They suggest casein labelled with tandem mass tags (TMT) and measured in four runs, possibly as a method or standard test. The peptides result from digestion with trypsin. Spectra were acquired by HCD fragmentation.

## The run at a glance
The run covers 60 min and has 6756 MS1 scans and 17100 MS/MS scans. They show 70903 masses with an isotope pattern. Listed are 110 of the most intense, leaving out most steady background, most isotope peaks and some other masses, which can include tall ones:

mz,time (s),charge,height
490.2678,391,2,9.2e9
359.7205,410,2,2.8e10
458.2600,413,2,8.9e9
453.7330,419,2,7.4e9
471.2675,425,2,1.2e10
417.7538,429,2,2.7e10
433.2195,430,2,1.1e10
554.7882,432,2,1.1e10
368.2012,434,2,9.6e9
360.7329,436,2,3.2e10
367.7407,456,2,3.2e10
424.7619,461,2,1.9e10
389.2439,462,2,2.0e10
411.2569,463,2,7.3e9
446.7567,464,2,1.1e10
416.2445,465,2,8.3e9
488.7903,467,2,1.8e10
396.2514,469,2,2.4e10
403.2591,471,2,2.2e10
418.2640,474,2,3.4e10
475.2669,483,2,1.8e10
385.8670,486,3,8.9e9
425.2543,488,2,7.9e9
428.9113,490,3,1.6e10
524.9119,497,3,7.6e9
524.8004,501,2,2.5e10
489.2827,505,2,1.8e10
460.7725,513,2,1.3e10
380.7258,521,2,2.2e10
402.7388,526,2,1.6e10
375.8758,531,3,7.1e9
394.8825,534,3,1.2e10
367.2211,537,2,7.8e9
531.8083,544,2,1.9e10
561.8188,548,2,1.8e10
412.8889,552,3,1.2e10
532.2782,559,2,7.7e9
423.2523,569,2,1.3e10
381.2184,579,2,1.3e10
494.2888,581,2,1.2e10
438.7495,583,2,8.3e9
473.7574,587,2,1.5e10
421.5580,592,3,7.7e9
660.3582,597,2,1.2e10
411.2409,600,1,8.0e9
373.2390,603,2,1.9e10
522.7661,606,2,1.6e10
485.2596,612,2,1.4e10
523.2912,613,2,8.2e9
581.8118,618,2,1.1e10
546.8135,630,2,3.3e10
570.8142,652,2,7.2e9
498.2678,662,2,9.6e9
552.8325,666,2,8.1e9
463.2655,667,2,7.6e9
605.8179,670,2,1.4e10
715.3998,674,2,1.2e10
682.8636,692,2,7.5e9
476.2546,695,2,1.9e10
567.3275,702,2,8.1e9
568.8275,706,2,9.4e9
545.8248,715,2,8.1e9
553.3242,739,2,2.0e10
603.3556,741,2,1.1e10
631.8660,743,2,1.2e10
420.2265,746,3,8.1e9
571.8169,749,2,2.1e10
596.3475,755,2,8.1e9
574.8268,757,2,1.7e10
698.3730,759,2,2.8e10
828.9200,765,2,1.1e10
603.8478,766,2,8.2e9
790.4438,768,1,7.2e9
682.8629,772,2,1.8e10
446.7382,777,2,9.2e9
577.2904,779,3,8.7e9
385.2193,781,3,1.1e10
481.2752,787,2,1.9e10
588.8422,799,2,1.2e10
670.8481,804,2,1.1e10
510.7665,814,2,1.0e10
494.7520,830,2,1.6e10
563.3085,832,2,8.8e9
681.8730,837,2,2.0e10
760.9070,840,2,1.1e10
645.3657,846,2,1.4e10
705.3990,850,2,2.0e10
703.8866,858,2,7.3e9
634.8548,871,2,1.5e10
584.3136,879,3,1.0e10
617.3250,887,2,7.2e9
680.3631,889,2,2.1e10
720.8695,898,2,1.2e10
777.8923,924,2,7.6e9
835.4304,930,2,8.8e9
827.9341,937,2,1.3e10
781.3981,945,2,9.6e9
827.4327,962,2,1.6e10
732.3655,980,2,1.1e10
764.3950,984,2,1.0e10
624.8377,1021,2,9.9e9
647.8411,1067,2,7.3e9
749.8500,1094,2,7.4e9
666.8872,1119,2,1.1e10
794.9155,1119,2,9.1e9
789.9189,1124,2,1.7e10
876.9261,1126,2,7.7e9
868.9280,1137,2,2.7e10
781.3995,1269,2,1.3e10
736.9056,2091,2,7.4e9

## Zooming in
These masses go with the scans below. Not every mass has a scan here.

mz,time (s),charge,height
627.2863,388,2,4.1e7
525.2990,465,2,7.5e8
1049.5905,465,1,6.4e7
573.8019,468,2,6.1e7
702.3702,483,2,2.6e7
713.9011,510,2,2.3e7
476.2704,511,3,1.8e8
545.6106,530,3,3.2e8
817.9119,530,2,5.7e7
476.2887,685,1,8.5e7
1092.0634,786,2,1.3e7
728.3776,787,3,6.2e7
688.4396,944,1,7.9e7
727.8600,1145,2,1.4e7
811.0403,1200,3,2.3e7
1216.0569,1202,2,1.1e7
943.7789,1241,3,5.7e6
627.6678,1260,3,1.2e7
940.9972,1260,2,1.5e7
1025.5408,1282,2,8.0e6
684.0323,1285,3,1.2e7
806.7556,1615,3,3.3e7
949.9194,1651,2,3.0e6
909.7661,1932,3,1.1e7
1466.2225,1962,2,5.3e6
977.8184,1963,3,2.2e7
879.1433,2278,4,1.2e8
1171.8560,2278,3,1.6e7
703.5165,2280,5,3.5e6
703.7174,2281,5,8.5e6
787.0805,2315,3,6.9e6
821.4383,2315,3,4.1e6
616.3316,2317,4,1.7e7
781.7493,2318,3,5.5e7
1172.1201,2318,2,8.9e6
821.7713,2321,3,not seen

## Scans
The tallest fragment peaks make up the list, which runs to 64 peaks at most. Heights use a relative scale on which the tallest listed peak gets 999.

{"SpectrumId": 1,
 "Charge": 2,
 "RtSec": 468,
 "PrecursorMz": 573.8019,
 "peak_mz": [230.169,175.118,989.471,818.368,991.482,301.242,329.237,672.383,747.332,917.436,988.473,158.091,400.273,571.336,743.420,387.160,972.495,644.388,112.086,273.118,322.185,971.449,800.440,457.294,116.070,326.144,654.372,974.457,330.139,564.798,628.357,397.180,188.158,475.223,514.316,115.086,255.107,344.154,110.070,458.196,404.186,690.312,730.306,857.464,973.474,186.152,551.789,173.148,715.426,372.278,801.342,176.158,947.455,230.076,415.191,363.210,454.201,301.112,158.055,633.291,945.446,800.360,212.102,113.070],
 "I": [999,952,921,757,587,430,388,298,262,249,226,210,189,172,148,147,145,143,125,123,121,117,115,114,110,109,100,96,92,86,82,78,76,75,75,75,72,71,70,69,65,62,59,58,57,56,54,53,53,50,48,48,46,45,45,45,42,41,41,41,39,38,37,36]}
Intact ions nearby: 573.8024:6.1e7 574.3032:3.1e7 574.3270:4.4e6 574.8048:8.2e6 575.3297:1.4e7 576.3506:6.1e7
Peptide matches:
  (tmt)-VAGGGTAGGDR, 99%
Ions assigned:
Imm-R-NH3	112.09
y1-NH3	158.09
y1	175.12
int. GGD	230.08
intact tag	230.17
y2-NH3	273.12
int. AGGD	301.11
a1	301.24
b1	329.24
y3-NH3	330.14
a2	372.28
y4-NH3	387.16
b2	400.27
y4	404.19
b3	457.29
y5-NH3	458.20
y5	475.22
b4	514.32
prec-H2O(2+)	564.80
b5	571.34
y7	633.29
a6	644.39
b6-H2O	654.37
b6	672.38
y8	690.31
a7	715.43
y9-NH3	730.31
b7	743.42
y9	747.33
y10-H2O	800.36
b8	800.44
y10-NH3	801.34
y10	818.37
b9	857.46
b10	972.50

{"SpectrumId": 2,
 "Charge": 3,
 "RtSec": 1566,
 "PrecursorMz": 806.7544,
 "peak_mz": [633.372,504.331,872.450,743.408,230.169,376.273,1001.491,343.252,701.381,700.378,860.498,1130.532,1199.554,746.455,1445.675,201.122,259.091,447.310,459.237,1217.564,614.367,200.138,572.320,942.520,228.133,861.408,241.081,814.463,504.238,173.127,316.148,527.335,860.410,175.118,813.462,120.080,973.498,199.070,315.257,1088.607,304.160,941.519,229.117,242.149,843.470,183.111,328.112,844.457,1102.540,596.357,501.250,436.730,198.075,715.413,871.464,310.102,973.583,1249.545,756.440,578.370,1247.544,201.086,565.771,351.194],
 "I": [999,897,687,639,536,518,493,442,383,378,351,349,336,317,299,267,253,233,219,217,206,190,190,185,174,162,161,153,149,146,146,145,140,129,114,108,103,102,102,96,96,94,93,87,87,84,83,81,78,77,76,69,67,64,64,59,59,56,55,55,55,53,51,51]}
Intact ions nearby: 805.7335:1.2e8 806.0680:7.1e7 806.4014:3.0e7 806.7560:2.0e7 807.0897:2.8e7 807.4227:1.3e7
Peptide matches:
  (tmt)-LPSSEEEESLDINIEGAK(tmt), 99%
Ions assigned:
int. SL-CO	173.13
int. SL-H2O	183.11
int. IN-CO	200.14
int. SL	201.12
int. IN	228.13
int. LD	229.12
intact tag	230.17
int. EE-H2O	241.08
int. EE	259.09
a1	315.26
int. SLD	316.15
b1	343.25
y1	376.27
y2	447.31
y3	504.33
b3	527.34
b4-H2O	596.36
b4	614.37
y4	633.37
y11-H2O(2+)	700.38
a5	715.41
b5	743.41
y5	746.46
y6-NH3	843.47
a6	844.46
y6	860.50
b6	872.45
a7	973.50
y7	973.58
b7	1001.49
y8	1088.61
a8	1102.54
b8	1130.53
b9-H2O	1199.55
b9	1217.56
b11	1445.68

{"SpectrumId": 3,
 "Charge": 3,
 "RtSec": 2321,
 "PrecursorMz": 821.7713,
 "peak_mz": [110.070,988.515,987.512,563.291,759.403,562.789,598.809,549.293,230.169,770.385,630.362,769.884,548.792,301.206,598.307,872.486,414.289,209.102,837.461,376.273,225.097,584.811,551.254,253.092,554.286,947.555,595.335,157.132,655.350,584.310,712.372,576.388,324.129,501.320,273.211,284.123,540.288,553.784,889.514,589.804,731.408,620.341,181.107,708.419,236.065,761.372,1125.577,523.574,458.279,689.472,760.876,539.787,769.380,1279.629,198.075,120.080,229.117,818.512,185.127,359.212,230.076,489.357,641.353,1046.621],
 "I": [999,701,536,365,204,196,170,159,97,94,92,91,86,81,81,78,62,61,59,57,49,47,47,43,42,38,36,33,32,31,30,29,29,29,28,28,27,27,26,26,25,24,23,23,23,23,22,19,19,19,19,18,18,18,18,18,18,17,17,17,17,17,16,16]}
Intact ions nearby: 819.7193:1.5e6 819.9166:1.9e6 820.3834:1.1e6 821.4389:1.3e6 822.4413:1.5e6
Peptide matches:
  (tmt)-EVHLEPSEEHVEELSLK(tmt) selected as M+1, 99%
Ions assigned:
Imm-H	110.07
intact tag	230.17
b1	359.21
y1	376.27
b2	458.28
y2	489.36
y3	576.39
b3	595.34
y4	689.47
b4	708.42
y5	818.51
b5	837.46
y6	947.56
y7	1046.62
b9	1279.63

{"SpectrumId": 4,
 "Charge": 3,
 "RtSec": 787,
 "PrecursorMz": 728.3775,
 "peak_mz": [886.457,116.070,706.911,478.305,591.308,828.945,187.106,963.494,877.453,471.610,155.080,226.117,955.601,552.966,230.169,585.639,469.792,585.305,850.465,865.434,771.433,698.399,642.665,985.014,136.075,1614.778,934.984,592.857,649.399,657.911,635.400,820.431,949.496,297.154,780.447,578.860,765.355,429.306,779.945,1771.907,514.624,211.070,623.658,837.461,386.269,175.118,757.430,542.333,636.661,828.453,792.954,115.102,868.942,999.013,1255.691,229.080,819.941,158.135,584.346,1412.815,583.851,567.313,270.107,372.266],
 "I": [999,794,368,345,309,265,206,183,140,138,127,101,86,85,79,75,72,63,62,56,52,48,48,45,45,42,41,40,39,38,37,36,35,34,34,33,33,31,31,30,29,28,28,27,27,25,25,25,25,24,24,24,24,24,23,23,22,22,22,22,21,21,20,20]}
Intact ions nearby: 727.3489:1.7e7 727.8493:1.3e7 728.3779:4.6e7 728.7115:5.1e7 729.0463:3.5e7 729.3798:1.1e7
Peptide matches:
  (tmt)-RK(tmt)PDQTLDEDDPGAAP, 99%
Ions assigned:
y1	116.07
int. PG	155.08
y2	187.11
int. PGA	226.12
intact tag	230.17
int. DPG	270.11
y4-H2O	297.15
b2(2+)	372.27
b1	386.27
b4-NH3(2+)	469.79
b4(2+)	478.31
b5(2+)	542.33
b6-H2O(2+)	583.85
b6-NH3(2+)	584.35
b6(2+)	592.86
b7(2+)	649.40
b8-NH3(2+)	698.40
b8(2+)	706.91
b9(2+)	771.43
b10-H2O(2+)	819.94
b10-NH3(2+)	820.43
b10(2+)	828.95
b11-H2O(2+)	877.45
b11(2+)	886.46
b12(2+)	934.98
b4	955.60
b13(2+)	963.49
b14(2+)	999.01
b8	1412.82
b11	1771.91

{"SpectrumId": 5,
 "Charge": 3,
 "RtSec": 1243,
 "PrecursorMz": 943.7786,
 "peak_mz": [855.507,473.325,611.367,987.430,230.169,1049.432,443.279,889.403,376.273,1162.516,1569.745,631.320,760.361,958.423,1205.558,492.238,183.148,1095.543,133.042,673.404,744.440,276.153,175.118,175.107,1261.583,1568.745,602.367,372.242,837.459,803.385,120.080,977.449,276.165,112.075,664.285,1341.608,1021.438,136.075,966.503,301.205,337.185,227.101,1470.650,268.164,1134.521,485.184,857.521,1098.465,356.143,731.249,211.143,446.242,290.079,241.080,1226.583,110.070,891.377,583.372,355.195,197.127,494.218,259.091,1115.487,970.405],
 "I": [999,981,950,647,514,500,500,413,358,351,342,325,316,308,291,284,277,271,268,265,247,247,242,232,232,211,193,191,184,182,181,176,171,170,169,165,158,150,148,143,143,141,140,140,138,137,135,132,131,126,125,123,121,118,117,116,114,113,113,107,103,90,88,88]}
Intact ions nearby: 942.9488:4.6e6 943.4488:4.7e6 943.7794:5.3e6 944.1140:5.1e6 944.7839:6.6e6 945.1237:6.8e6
Peptide matches:
  (tmt)-SEGQEEC(cam)LVPLGSVQPPEGDSETR, 99%
Ions assigned:
Imm-C(cam)	133.04
y1	175.12
intact tag	230.17
int. PLG	268.16
y2	276.17
int. PLGS	355.20
b2	446.24
y4	492.24
y9(2+)	494.22
b4	631.32
y6	664.29
b5	760.36
b6	889.40
y9-NH3	970.41
y9	987.43
a7	1021.44
b7	1049.43
y10-NH3	1098.47
y10	1115.49
a8	1134.52
b8	1162.52
b9	1261.58
b10-NH3	1341.61
y15	1568.75
y15 13C	1569.75

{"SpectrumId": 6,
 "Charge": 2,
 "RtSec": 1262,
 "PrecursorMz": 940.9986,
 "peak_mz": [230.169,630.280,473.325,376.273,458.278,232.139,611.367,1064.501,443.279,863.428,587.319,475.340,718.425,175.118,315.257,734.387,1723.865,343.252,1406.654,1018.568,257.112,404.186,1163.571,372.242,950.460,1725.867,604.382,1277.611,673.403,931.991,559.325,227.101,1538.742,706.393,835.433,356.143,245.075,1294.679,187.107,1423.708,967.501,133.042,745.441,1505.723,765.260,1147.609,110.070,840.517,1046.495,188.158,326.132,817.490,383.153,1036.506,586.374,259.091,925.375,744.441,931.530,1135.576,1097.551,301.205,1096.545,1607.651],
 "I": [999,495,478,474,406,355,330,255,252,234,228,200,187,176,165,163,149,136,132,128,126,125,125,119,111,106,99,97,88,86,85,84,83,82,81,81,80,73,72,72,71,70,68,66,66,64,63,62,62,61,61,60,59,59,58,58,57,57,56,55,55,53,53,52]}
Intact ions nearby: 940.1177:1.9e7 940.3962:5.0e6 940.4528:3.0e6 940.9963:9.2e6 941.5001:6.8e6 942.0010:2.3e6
Peptide matches:
  (tmt)-IDEFESNVNEVK(tmt), 99%
Ions assigned:
intact tag	230.17
int. DE	245.08
a1	315.26
b1	343.25
y1	376.27
b2	458.28
y2	475.34
a3	559.33
y3-H2O	586.37
b3	587.32
y3	604.38
a4	706.39
y4	718.43
b4	734.39
y5	817.49
a5	835.43
b5	863.43
y6	931.53
prec-H2O(2+)	931.99
b6	950.46
y7	1018.57
a7	1036.51
b7-H2O	1046.50
b7	1064.50
a8	1135.58
y8	1147.61
b8	1163.57
b9	1277.61
y9	1294.68
b10	1406.65
y10	1423.71
b11	1505.72
y11	1538.74

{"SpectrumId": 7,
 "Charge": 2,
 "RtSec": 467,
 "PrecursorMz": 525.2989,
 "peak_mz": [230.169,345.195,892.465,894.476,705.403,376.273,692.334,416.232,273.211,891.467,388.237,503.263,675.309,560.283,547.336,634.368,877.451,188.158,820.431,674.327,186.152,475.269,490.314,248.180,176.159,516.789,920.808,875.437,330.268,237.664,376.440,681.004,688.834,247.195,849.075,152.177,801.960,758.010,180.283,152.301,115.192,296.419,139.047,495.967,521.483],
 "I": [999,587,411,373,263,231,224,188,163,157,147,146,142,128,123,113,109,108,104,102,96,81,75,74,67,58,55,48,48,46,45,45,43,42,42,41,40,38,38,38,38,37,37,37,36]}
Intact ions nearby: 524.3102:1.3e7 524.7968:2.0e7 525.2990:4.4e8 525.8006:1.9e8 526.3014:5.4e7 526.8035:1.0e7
Peptide matches:
  (tmt)-EGSGGGK(tmt), 95%
Ions assigned:
intact tag	230.17
y1	376.27
a2	388.24
b2	416.23
a3	475.27
y3	490.31
b3	503.26
prec-NH3(2+)	516.79
y4	547.34
b4	560.28
y5	634.37
b6	674.33

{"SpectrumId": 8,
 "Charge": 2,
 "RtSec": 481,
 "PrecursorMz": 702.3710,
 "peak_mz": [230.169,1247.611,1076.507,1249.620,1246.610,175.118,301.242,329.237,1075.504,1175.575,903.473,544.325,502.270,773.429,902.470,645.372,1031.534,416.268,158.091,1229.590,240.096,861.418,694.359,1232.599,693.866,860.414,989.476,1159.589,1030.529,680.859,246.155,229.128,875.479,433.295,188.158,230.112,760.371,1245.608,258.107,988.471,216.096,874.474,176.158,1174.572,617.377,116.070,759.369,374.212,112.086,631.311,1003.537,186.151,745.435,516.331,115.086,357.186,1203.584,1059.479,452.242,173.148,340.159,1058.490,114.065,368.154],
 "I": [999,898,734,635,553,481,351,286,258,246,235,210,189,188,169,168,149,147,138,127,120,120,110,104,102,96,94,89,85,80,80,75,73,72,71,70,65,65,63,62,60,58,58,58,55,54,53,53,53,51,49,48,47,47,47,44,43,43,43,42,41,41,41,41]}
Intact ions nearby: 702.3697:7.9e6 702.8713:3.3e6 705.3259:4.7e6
Peptide matches:
  (tmt)-VSQTQEQQAR, 99%
Ions assigned:
Imm-R-NH3	112.09
y1-NH3	158.09
y1	175.12
y2-NH3	229.13
intact tag	230.17
y2	246.16
a1	301.24
b1	329.24
y3-NH3	357.19
y3	374.21
b2	416.27
y4	502.27
a3	516.33
b3	544.33
a4	617.38
y5	631.31
b4	645.37
a5	745.44
y6	759.37
b5	773.43
y7	860.41
a6	874.47
b6	902.47
y8	988.47
b7	1030.53
y9	1075.50

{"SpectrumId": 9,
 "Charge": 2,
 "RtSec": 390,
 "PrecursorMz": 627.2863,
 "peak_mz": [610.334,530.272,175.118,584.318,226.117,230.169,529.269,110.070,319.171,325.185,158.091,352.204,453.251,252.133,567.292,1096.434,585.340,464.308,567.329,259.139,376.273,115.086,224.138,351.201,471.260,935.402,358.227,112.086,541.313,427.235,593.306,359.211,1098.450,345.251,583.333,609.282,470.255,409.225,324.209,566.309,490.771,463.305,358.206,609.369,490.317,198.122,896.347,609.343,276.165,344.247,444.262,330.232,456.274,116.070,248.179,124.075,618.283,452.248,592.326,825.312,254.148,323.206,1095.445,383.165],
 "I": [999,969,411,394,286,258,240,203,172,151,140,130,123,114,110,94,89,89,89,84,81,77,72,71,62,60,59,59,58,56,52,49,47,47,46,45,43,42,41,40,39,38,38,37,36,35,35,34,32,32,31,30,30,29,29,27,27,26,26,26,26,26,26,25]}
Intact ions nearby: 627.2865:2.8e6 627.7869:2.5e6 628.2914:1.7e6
Peptide matches:
  (tmt)-QASC(cam)SGDGSR, 90%
Ions assigned:
Imm-R-NH3	112.09
y1-NH3	158.09
y1	175.12
intact tag	230.17
y3	319.17
a1	330.23
b1	358.23
prec-H2O(2+)	618.28
y8	825.31
y9	896.35
b7	935.40

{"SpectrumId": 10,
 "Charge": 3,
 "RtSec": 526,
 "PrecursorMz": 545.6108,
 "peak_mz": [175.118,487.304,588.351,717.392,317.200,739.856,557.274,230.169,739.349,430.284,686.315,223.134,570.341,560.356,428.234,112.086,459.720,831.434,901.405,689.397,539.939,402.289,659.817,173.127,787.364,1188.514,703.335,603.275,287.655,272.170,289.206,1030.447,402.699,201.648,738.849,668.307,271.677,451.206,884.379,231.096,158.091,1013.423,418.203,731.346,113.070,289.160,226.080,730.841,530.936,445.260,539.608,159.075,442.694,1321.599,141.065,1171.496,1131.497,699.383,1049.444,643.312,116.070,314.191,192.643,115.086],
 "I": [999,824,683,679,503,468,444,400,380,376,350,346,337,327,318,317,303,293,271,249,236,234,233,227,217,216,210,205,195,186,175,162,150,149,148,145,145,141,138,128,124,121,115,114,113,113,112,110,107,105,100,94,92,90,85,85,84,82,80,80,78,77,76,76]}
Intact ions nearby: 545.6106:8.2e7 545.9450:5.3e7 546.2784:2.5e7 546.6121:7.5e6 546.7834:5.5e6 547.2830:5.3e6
Peptide matches:
  (tmt)-SIGTENTEENRR, 99%
Ions assigned:
Imm-R-NH3	112.09
int. GT-H2O	141.07
y1-NH3	158.09
int. GT	159.08
y1	175.12
y3(2+)	223.13
intact tag	230.17
int. TE	231.10
y4(2+)	287.66
a1	289.21
y2-NH3	314.19
b1	317.20
a2	402.29
y6(2+)	402.70
y3-NH3	428.23
b2	430.28
y3	445.26
y7-NH3(2+)	451.21
y7(2+)	459.72
b3	487.30
prec-H2O(3+)	539.61
prec-NH3(3+)	539.94
y4-NH3	557.27
a4	560.36
b4-H2O	570.34
b4	588.35
y10(2+)	603.28
y11(2+)	659.82
y5-NH3	686.32
a5	689.40
b5-H2O	699.38
b5	717.39
y6-NH3	787.36
b6	831.43
y7-NH3	901.41
y8-NH3	1030.45
y9-NH3	1131.50
y10-NH3	1188.51

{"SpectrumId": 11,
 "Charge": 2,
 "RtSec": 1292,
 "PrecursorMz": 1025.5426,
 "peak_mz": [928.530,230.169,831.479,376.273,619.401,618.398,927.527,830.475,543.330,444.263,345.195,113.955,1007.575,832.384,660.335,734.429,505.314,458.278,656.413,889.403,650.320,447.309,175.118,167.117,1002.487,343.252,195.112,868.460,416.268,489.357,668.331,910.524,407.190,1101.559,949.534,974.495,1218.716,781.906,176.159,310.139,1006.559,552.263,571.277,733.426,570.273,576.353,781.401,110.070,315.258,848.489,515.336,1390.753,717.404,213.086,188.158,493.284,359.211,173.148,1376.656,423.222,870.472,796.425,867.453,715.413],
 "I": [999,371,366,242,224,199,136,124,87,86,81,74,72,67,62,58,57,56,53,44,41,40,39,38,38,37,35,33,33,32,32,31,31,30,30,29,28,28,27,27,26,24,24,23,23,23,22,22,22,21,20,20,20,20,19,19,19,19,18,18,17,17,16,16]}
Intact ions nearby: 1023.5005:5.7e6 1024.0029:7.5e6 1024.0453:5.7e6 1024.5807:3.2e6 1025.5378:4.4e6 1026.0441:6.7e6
Peptide matches:
  (tmt)-IDSDGDGLVTTEELK(tmt), 99%
Ions assigned:
intact tag	230.17
a1	315.26
b1	343.25
y1	376.27
b2	458.28
y2	489.36
y3	618.40
b4	660.34
y5-H2O	830.48
b6	832.38
y5	848.49
b7	889.40
y6	949.53
a8	974.50
b8	1002.49
b9	1101.56
y9	1218.72
y11	1390.75

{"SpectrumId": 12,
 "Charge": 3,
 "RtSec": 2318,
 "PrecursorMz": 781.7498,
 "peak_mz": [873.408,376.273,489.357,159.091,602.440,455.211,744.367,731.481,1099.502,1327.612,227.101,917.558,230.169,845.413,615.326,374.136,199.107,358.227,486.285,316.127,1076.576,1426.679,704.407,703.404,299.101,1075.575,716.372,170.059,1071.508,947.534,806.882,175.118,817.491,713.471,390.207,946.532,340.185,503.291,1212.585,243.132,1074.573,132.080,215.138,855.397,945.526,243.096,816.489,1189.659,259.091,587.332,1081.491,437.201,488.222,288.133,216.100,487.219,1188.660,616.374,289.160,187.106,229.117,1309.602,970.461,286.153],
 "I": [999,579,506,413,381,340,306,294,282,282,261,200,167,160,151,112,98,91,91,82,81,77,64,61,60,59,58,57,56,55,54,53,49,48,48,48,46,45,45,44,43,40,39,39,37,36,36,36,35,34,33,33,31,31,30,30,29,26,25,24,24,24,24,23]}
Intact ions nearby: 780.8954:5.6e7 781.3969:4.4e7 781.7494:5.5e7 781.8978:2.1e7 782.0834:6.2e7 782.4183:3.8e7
Peptide matches:
  (tmt)-QQEEEPEIDVWELLK(tmt), 99%
Ions assigned:
Imm-W	159.09
int. EP-CO	199.11
int. EI-CO	215.14
int. EP	227.10
int. ID	229.12
intact tag	230.17
int. EI	243.13
int. EE	259.09
int. VW	286.15
int. WE-CO	288.13
int. WE	316.13
int. PEI	340.19
b1	358.23
y1	376.27
int. PEID	455.21
b2	486.29
y2	489.36
a3	587.33
y3	602.44
b3	615.33
y4-H2O	713.47
a4	716.37
y4	731.48
b4	744.37
a5	845.41
b5-H2O	855.40
b5	873.41
y5	917.56
b6	970.46
a7	1071.51
b7-H2O	1081.49
b7	1099.50
b8	1212.59
b9-H2O	1309.60
b9	1327.61
b10	1426.68

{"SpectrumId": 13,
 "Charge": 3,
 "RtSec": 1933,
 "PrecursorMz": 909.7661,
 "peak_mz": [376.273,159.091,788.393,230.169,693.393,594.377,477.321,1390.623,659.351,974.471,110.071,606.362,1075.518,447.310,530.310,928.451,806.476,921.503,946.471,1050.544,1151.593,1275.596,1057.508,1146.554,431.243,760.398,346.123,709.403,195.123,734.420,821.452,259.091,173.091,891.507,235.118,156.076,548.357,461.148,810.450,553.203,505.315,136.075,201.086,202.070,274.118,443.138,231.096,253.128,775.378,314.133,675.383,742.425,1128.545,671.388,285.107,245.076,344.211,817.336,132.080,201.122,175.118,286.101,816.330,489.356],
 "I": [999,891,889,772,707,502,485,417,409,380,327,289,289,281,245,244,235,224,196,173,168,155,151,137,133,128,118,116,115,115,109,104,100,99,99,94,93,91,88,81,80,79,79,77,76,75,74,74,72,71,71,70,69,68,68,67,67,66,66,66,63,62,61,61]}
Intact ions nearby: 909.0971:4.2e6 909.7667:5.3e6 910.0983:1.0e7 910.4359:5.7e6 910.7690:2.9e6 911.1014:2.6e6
Peptide matches:
  (tmt)-NSVEEWTAEDWTEDLSETK(tmt), 99%
Ions assigned:
Imm-W	159.09
int. TA	173.09
int. AE	201.09
int. LS	201.12
intact tag	230.17
int. TE	231.10
int. ED	245.08
int. EE	259.09
b1	344.21
int. TED	346.12
y1	376.27
b2	431.24
y2	477.32
b3	530.31
y3	606.36
b4	659.35
y4-H2O	675.38
y4	693.39
a5	760.40
b5	788.39
y5	806.48
y6	921.50
a6	946.47
b6	974.47
y7	1050.54
b7-H2O	1057.51
b7	1075.52
b8-H2O	1128.55
b8	1146.55
y8	1151.59
b9	1275.60
b10	1390.62

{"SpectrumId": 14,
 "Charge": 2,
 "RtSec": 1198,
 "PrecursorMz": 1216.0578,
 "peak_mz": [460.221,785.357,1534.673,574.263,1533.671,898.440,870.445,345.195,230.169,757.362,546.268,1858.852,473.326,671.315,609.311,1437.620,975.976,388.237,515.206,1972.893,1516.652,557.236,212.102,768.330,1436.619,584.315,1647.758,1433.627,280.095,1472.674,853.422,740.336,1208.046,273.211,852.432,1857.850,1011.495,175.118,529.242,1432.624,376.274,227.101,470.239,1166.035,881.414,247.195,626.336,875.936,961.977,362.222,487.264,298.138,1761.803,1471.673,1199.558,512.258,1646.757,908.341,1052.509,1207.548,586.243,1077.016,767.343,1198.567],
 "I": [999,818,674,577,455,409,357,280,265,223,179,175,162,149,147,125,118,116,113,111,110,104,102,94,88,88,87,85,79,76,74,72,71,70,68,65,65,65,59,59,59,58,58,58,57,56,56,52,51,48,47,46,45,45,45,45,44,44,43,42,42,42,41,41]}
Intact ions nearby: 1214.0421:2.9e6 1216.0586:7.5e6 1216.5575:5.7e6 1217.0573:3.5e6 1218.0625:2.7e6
Peptide matches:
  (tmt)-DDNPNLPPFQRPEAEAMC(cam)T, 99%
Ions assigned:
int. NP	212.10
int. PE	227.10
intact tag	230.17
y2	280.10
int. PEA	298.14
b1	345.20
b2	460.22
int. PPFQ	470.24
a3	546.27
b3-NH3	557.24
b3	574.26
int. PPFQR	626.34
b4	671.32
a5	757.36
y13(2+)	767.34
b5-NH3	768.33
b5	785.36
a6	870.45
b6-NH3	881.41
b6	898.44
y8	908.34
prec-NH3(2+)	1207.55
prec-NH3(2+) 13C	1208.05
y12	1436.62
y12 13C	1437.62
y13-NH3	1516.65
y13	1533.67
y13 13C	1534.67
y14	1646.76
y14 13C	1647.76
y16	1857.85

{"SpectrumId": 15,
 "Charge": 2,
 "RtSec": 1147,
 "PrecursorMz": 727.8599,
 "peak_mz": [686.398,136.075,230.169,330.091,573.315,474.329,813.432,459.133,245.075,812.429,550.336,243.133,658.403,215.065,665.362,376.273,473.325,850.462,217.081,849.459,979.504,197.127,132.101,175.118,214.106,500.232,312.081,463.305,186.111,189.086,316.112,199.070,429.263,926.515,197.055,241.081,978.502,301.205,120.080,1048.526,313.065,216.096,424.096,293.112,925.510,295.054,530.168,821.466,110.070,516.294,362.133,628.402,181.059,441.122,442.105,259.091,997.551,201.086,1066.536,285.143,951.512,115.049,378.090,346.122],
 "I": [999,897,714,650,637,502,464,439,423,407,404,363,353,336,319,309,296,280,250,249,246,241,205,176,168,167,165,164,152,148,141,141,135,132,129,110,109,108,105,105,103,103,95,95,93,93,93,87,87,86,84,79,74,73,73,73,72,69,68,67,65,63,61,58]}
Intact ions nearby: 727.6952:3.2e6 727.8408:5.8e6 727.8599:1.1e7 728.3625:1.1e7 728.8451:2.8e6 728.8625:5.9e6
Peptide matches:
  (tmt)-AQSGLYESEEL, 99%
Ions assigned:
y1	132.10
Imm-Y	136.08
intact tag	230.17
y2-H2O	243.13
b1	301.21
int. ESE	346.12
b2	429.26
b3	516.29
b4	573.32
a5	658.40
b5	686.40
a6	821.47
b6	849.46
b7	978.50

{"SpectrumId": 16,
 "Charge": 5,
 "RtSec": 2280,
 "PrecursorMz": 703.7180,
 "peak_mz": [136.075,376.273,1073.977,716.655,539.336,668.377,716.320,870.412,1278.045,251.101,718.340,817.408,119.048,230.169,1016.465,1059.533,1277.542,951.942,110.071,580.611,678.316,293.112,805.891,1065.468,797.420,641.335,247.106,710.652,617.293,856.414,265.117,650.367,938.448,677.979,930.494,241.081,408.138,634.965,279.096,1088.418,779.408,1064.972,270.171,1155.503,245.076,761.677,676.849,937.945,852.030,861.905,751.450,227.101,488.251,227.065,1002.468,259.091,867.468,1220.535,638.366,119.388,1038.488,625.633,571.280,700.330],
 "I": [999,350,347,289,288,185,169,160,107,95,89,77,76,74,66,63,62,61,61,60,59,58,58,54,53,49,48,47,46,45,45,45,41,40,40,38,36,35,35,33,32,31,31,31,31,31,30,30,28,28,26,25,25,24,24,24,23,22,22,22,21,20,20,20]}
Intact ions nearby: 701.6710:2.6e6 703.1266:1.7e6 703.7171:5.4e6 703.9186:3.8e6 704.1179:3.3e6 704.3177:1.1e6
Peptide matches:
  (tmt)-EEETVLEHREEEYEDYEDYEEYK(tmt) selected as M+1, 99%
Ions assigned:
Imm-H	110.07
Imm-Y	136.08
int. ED-H2O	227.07
intact tag	230.17
int. EE-H2O	241.08
int. ED	245.08
int. DY-CO	251.10
int. EE	259.09
int. EY-CO	265.12
y2(2+)	270.17
int. DY	279.10
int. EY	293.11
y1	376.27
int. YED	408.14
b2	488.25
y2	539.34
b12(3+)	580.61
b3	617.29
b13(3+)	634.97
y3-H2O	650.37
y3	668.38
b9(2+)	676.85
b14(3+)	677.98
b14(3+) 13C	678.32
b4-H2O	700.33
b15(3+)	716.32
b15(3+) 13C	716.66
b4	718.34
y4-H2O	779.41
y4	797.42
b11(2+)	805.89
b5	817.41
b18(3+)	852.03
b12-NH3(2+)	861.91
b12(2+)	870.41
b6	930.49
b13(2+)	951.94
b14(2+)	1016.47
b7	1059.53
b15-H2O(2+)	1064.97
b15-NH3(2+)	1065.47
b15(2+)	1073.98
b16(2+)	1155.50
b18(2+)	1277.54
b18(2+) 13C	1278.05

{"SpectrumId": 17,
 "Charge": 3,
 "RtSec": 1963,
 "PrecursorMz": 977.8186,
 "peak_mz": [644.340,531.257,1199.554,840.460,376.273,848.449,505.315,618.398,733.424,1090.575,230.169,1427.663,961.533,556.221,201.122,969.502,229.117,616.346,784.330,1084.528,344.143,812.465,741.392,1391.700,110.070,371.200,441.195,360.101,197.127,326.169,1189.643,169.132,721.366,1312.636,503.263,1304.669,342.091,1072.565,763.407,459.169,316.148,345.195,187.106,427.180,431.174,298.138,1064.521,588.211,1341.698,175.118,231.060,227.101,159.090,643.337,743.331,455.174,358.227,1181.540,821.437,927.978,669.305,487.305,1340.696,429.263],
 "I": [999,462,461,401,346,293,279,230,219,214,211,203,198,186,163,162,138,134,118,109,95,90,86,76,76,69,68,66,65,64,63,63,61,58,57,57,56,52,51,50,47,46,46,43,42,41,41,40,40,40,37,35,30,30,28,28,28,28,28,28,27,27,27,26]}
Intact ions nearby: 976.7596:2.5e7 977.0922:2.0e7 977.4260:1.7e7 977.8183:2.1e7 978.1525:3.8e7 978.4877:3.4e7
Peptide matches:
  (tmt)-DGELPVEDDIDLSDVELDDLEK(tmt), 99%
Ions assigned:
int. PV-CO	169.13
int. PV	197.13
int. LS	201.12
int. VE	229.12
intact tag	230.17
int. DD	231.06
int. DLS-H2O	298.14
int. DLS	316.15
int. PVE	326.17
int. EDD-H2O	342.09
int. VED	344.14
b1	345.20
int. EDD	360.10
y1	376.27
int. DLSD	431.17
int. PVED	441.20
int. VEDD	459.17
y2-H2O	487.31
a3	503.26
y2	505.32
b3	531.26
int. PVEDD	556.22
a4	616.35
y3	618.40
b4	644.34
int. PVEDDI	669.31
y4	733.42
b5	741.39
a6	812.47
b6	840.46
y5	848.45
y6	961.53
b7	969.50
y7-H2O	1072.57
b8	1084.53
y7	1090.58
b9-H2O	1181.54
y8	1189.64
b9	1199.55
y9	1304.67
b10	1312.64
y10	1391.70
b11	1427.66

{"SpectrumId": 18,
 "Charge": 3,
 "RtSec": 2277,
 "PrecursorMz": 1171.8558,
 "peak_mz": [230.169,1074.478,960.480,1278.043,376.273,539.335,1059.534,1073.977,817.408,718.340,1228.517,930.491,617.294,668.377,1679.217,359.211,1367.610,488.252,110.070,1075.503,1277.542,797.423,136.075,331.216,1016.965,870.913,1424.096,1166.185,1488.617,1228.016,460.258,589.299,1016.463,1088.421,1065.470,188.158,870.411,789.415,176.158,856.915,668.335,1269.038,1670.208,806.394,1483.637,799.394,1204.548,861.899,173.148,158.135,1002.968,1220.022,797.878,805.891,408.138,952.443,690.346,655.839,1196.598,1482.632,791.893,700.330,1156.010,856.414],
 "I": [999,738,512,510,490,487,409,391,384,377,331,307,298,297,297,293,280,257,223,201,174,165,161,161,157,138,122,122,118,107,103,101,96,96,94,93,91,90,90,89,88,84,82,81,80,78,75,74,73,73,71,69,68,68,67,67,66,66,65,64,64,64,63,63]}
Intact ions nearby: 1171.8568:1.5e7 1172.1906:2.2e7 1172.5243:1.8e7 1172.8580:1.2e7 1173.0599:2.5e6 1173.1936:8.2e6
Peptide matches:
  (tmt)-EEETVLEHREEEYEDYEDYEEYK(tmt), 99%
Ions assigned:
Imm-H	110.07
Imm-Y	136.08
intact tag	230.17
a1	331.22
b1	359.21
y1	376.27
int. YED	408.14
a2	460.26
b2	488.25
y2	539.34
a3	589.30
b3	617.29
b9-NH3(2+)	668.34
y3	668.38
a4	690.35
b4-H2O	700.33
b4	718.34
a5	789.42
y4	797.42
b5-H2O	799.39
b11(2+)	805.89
b11(2+) 13C	806.39
b5	817.41
b12-NH3(2+)	861.90
b12(2+)	870.41
b12(2+) 13C	870.91
b6	930.49
y5	960.48
b14(2+)	1016.46
b14(2+) 13C	1016.97
b7	1059.53
b15-NH3(2+)	1065.47
b15(2+)	1073.98
b15(2+) 13C	1074.48
y6	1075.50
prec-NH3(3+)	1166.19
b8	1196.60
y7	1204.55
b17(2+)	1220.02
y16(2+)	1228.02
b18-NH3(2+)	1269.04
b18(2+)	1277.54
b18(2+) 13C	1278.04
y8	1367.61
y9	1482.63
y9 13C	1483.64

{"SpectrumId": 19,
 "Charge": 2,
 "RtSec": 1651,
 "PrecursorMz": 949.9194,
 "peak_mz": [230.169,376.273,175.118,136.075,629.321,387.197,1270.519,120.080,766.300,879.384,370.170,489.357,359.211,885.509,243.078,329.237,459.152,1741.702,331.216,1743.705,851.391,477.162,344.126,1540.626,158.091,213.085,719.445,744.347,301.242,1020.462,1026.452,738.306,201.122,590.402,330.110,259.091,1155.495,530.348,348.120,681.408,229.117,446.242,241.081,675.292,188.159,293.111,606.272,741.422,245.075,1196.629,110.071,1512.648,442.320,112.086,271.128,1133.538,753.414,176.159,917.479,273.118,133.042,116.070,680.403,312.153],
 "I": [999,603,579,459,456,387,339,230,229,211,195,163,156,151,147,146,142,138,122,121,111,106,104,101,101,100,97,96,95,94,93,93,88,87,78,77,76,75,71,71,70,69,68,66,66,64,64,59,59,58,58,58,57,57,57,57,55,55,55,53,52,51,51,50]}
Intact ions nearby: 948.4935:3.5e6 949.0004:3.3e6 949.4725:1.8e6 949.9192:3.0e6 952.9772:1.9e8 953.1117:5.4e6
Peptide matches:
  (tmt)-ESC(cam)C(cam)IFEDLEPDR, 99%
Ions assigned:
Imm-R-NH3	112.09
Imm-F	120.08
Imm-C(cam)	133.04
y1-NH3	158.09
y1	175.12
int. DL-CO	201.12
int. PD	213.09
int. DL	229.12
intact tag	230.17
int. ED	245.08
y2-NH3	273.12
a1	331.22
b1	359.21
y3-NH3	370.17
y3	387.20
b2	446.24
b3	606.27
y5	629.32
a4	738.31
y6	744.35
b4	766.30
a5	851.39
b5	879.38
y8	1020.46
b6	1026.45
y9	1133.54
b7	1155.50
b8	1270.52
b10	1512.65
y12	1540.63

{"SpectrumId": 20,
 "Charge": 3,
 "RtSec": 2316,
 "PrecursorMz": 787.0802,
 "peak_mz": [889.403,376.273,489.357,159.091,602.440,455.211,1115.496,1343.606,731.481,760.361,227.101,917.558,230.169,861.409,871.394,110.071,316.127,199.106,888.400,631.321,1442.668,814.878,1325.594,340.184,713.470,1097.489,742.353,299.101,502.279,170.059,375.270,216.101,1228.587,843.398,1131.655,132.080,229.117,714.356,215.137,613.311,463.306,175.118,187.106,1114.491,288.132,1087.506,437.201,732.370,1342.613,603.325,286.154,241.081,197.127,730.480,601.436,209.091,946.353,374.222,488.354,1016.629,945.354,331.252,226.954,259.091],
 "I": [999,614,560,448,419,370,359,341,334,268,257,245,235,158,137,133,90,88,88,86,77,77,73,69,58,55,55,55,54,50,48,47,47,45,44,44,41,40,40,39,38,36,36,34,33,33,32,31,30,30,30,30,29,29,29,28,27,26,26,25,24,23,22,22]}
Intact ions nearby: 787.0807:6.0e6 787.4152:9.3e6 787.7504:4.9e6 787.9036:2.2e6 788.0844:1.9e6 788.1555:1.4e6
Peptide matches: unassigned

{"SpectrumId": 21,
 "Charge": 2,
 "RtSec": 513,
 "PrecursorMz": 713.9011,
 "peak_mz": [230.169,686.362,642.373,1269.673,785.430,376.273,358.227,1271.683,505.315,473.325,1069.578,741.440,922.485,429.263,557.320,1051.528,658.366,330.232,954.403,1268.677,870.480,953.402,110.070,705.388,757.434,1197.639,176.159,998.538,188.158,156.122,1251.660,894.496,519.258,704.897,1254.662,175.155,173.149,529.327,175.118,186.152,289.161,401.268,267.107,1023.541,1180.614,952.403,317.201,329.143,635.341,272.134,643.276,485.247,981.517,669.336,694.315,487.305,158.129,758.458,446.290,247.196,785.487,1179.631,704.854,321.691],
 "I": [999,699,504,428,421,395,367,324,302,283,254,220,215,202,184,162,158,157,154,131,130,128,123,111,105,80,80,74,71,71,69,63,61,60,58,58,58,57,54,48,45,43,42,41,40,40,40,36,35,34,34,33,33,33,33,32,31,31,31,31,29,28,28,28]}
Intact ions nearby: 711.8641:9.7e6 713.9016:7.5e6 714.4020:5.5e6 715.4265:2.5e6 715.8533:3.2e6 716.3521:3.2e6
Peptide matches:
  (tmt)-QAQEVHEK(tmt), 99%
Ions assigned:
Imm-H	110.07
intact tag	230.17
int. HE	267.11
int. AQE	329.14
a1	330.23
b1	358.23
y1	376.27
a2	401.27
b2	429.26
y2-H2O	487.31
y2	505.32
a3	529.33
b3	557.32
y3	642.37
a4	658.37
b4-NH3	669.34
b4	686.36
prec-H2O(2+)	704.90
prec-NH3(2+)	705.39
y4	741.44
a5	757.43
b5	785.43
y5	870.48
a6	894.50
b6	922.49
y6-NH3	981.52
y6	998.54
a7	1023.54
b7	1051.53
y7	1069.58

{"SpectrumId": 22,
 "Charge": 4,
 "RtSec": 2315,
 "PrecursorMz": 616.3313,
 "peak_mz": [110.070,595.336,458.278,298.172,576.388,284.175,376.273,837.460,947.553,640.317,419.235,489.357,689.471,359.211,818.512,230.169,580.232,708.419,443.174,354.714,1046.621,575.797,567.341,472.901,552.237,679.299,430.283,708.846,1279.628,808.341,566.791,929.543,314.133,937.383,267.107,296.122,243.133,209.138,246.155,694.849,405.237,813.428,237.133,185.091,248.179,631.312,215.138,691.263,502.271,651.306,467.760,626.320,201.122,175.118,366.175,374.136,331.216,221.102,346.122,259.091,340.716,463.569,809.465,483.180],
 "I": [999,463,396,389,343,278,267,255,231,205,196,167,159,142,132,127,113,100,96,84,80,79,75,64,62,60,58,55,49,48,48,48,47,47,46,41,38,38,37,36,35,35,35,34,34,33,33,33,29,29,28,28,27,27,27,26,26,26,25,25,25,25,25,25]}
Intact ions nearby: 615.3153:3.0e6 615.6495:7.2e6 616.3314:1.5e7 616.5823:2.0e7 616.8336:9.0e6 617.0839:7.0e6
Peptide matches:
  (tmt)-EVHLEPSEEHVEELSLK(tmt), 99%
Ions assigned:
Imm-H	110.07
int. PS	185.09
int. LS	201.12
int. VH-CO	209.14
int. LE-CO	215.14
intact tag	230.17
int. VH	237.13
int. LE	243.13
int. EE	259.09
int. EH	267.11
int. EPS-H2O	296.12
b3(2+)	298.17
int. EPS	314.13
a1	331.22
int. SEE	346.12
b4(2+)	354.71
b1	359.21
int. EHV	366.18
y1	376.27
b5(2+)	419.24
a2	430.28
int. EPSE	443.17
b2	458.28
b6(2+)	467.76
b10(3+)	472.90
int. SEEH	483.18
y2	489.36
b7-H2O(2+)	502.27
b8-H2O(2+)	566.79
a3	567.34
b8(2+)	575.80
y3	576.39
int. PSEEH	580.23
b3	595.34
b9-H2O(2+)	631.31
b9(2+)	640.32
int. PSEEHV	679.30
y4	689.47
b4	708.42
b10(2+)	708.85
a5	809.47
y12(2+)	813.43
y5	818.51
b5	837.46
y6-H2O	929.54
y6	947.55
y7	1046.62
b9	1279.63

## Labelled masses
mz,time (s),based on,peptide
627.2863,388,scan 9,(tmt)-QASC(cam)SGDGSR
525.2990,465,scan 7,(tmt)-EGSGGGK(tmt)
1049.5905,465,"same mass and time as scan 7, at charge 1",(tmt)-EGSGGGK(tmt)
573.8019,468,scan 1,(tmt)-VAGGGTAGGDR
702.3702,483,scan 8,(tmt)-VSQTQEQQAR
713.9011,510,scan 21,(tmt)-QAQEVHEK(tmt)
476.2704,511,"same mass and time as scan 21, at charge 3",(tmt)-QAQEVHEK(tmt)
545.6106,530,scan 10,(tmt)-SIGTENTEENRR
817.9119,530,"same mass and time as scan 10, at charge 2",(tmt)-SIGTENTEENRR
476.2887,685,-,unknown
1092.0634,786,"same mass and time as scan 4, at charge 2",(tmt)-RK(tmt)PDQTLDEDDPGAAP
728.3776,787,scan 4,(tmt)-RK(tmt)PDQTLDEDDPGAAP
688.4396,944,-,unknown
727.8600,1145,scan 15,(tmt)-AQSGLYESEEL
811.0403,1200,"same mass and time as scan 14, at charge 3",(tmt)-DDNPNLPPFQRPEAEAMC(cam)T
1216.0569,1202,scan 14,(tmt)-DDNPNLPPFQRPEAEAMC(cam)T
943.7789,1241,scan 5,(tmt)-SEGQEEC(cam)LVPLGSVQPPEGDSETR
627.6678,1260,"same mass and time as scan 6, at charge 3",(tmt)-IDEFESNVNEVK(tmt)
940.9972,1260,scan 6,(tmt)-IDEFESNVNEVK(tmt)
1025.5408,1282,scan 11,(tmt)-IDSDGDGLVTTEELK(tmt)
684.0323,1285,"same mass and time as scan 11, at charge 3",(tmt)-IDSDGDGLVTTEELK(tmt)
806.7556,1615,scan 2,(tmt)-LPSSEEEESLDINIEGAK(tmt)
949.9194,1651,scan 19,(tmt)-ESC(cam)C(cam)IFEDLEPDR
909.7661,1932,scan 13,(tmt)-NSVEEWTAEDWTEDLSETK(tmt)
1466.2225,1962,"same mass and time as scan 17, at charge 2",(tmt)-DGELPVEDDIDLSDVELDDLEK(tmt)
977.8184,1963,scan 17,(tmt)-DGELPVEDDIDLSDVELDDLEK(tmt)
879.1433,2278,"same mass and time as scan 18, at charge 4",(tmt)-EEETVLEHREEEYEDYEDYEEYK(tmt)
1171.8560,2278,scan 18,(tmt)-EEETVLEHREEEYEDYEDYEEYK(tmt)
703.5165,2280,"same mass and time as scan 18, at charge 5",(tmt)-EEETVLEHREEEYEDYEDYEEYK(tmt)
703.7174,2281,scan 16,(tmt)-EEETVLEHREEEYEDYEDYEEYK(tmt) selected as M+1
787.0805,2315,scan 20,unknown
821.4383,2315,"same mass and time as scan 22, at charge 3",(tmt)-EVHLEPSEEHVEELSLK(tmt)
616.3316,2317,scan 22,(tmt)-EVHLEPSEEHVEELSLK(tmt)
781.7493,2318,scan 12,(tmt)-QQEEEPEIDVWELLK(tmt)
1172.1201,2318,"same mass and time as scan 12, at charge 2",(tmt)-QQEEEPEIDVWELLK(tmt)
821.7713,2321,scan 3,(tmt)-EVHLEPSEEHVEELSLK(tmt) selected as M+1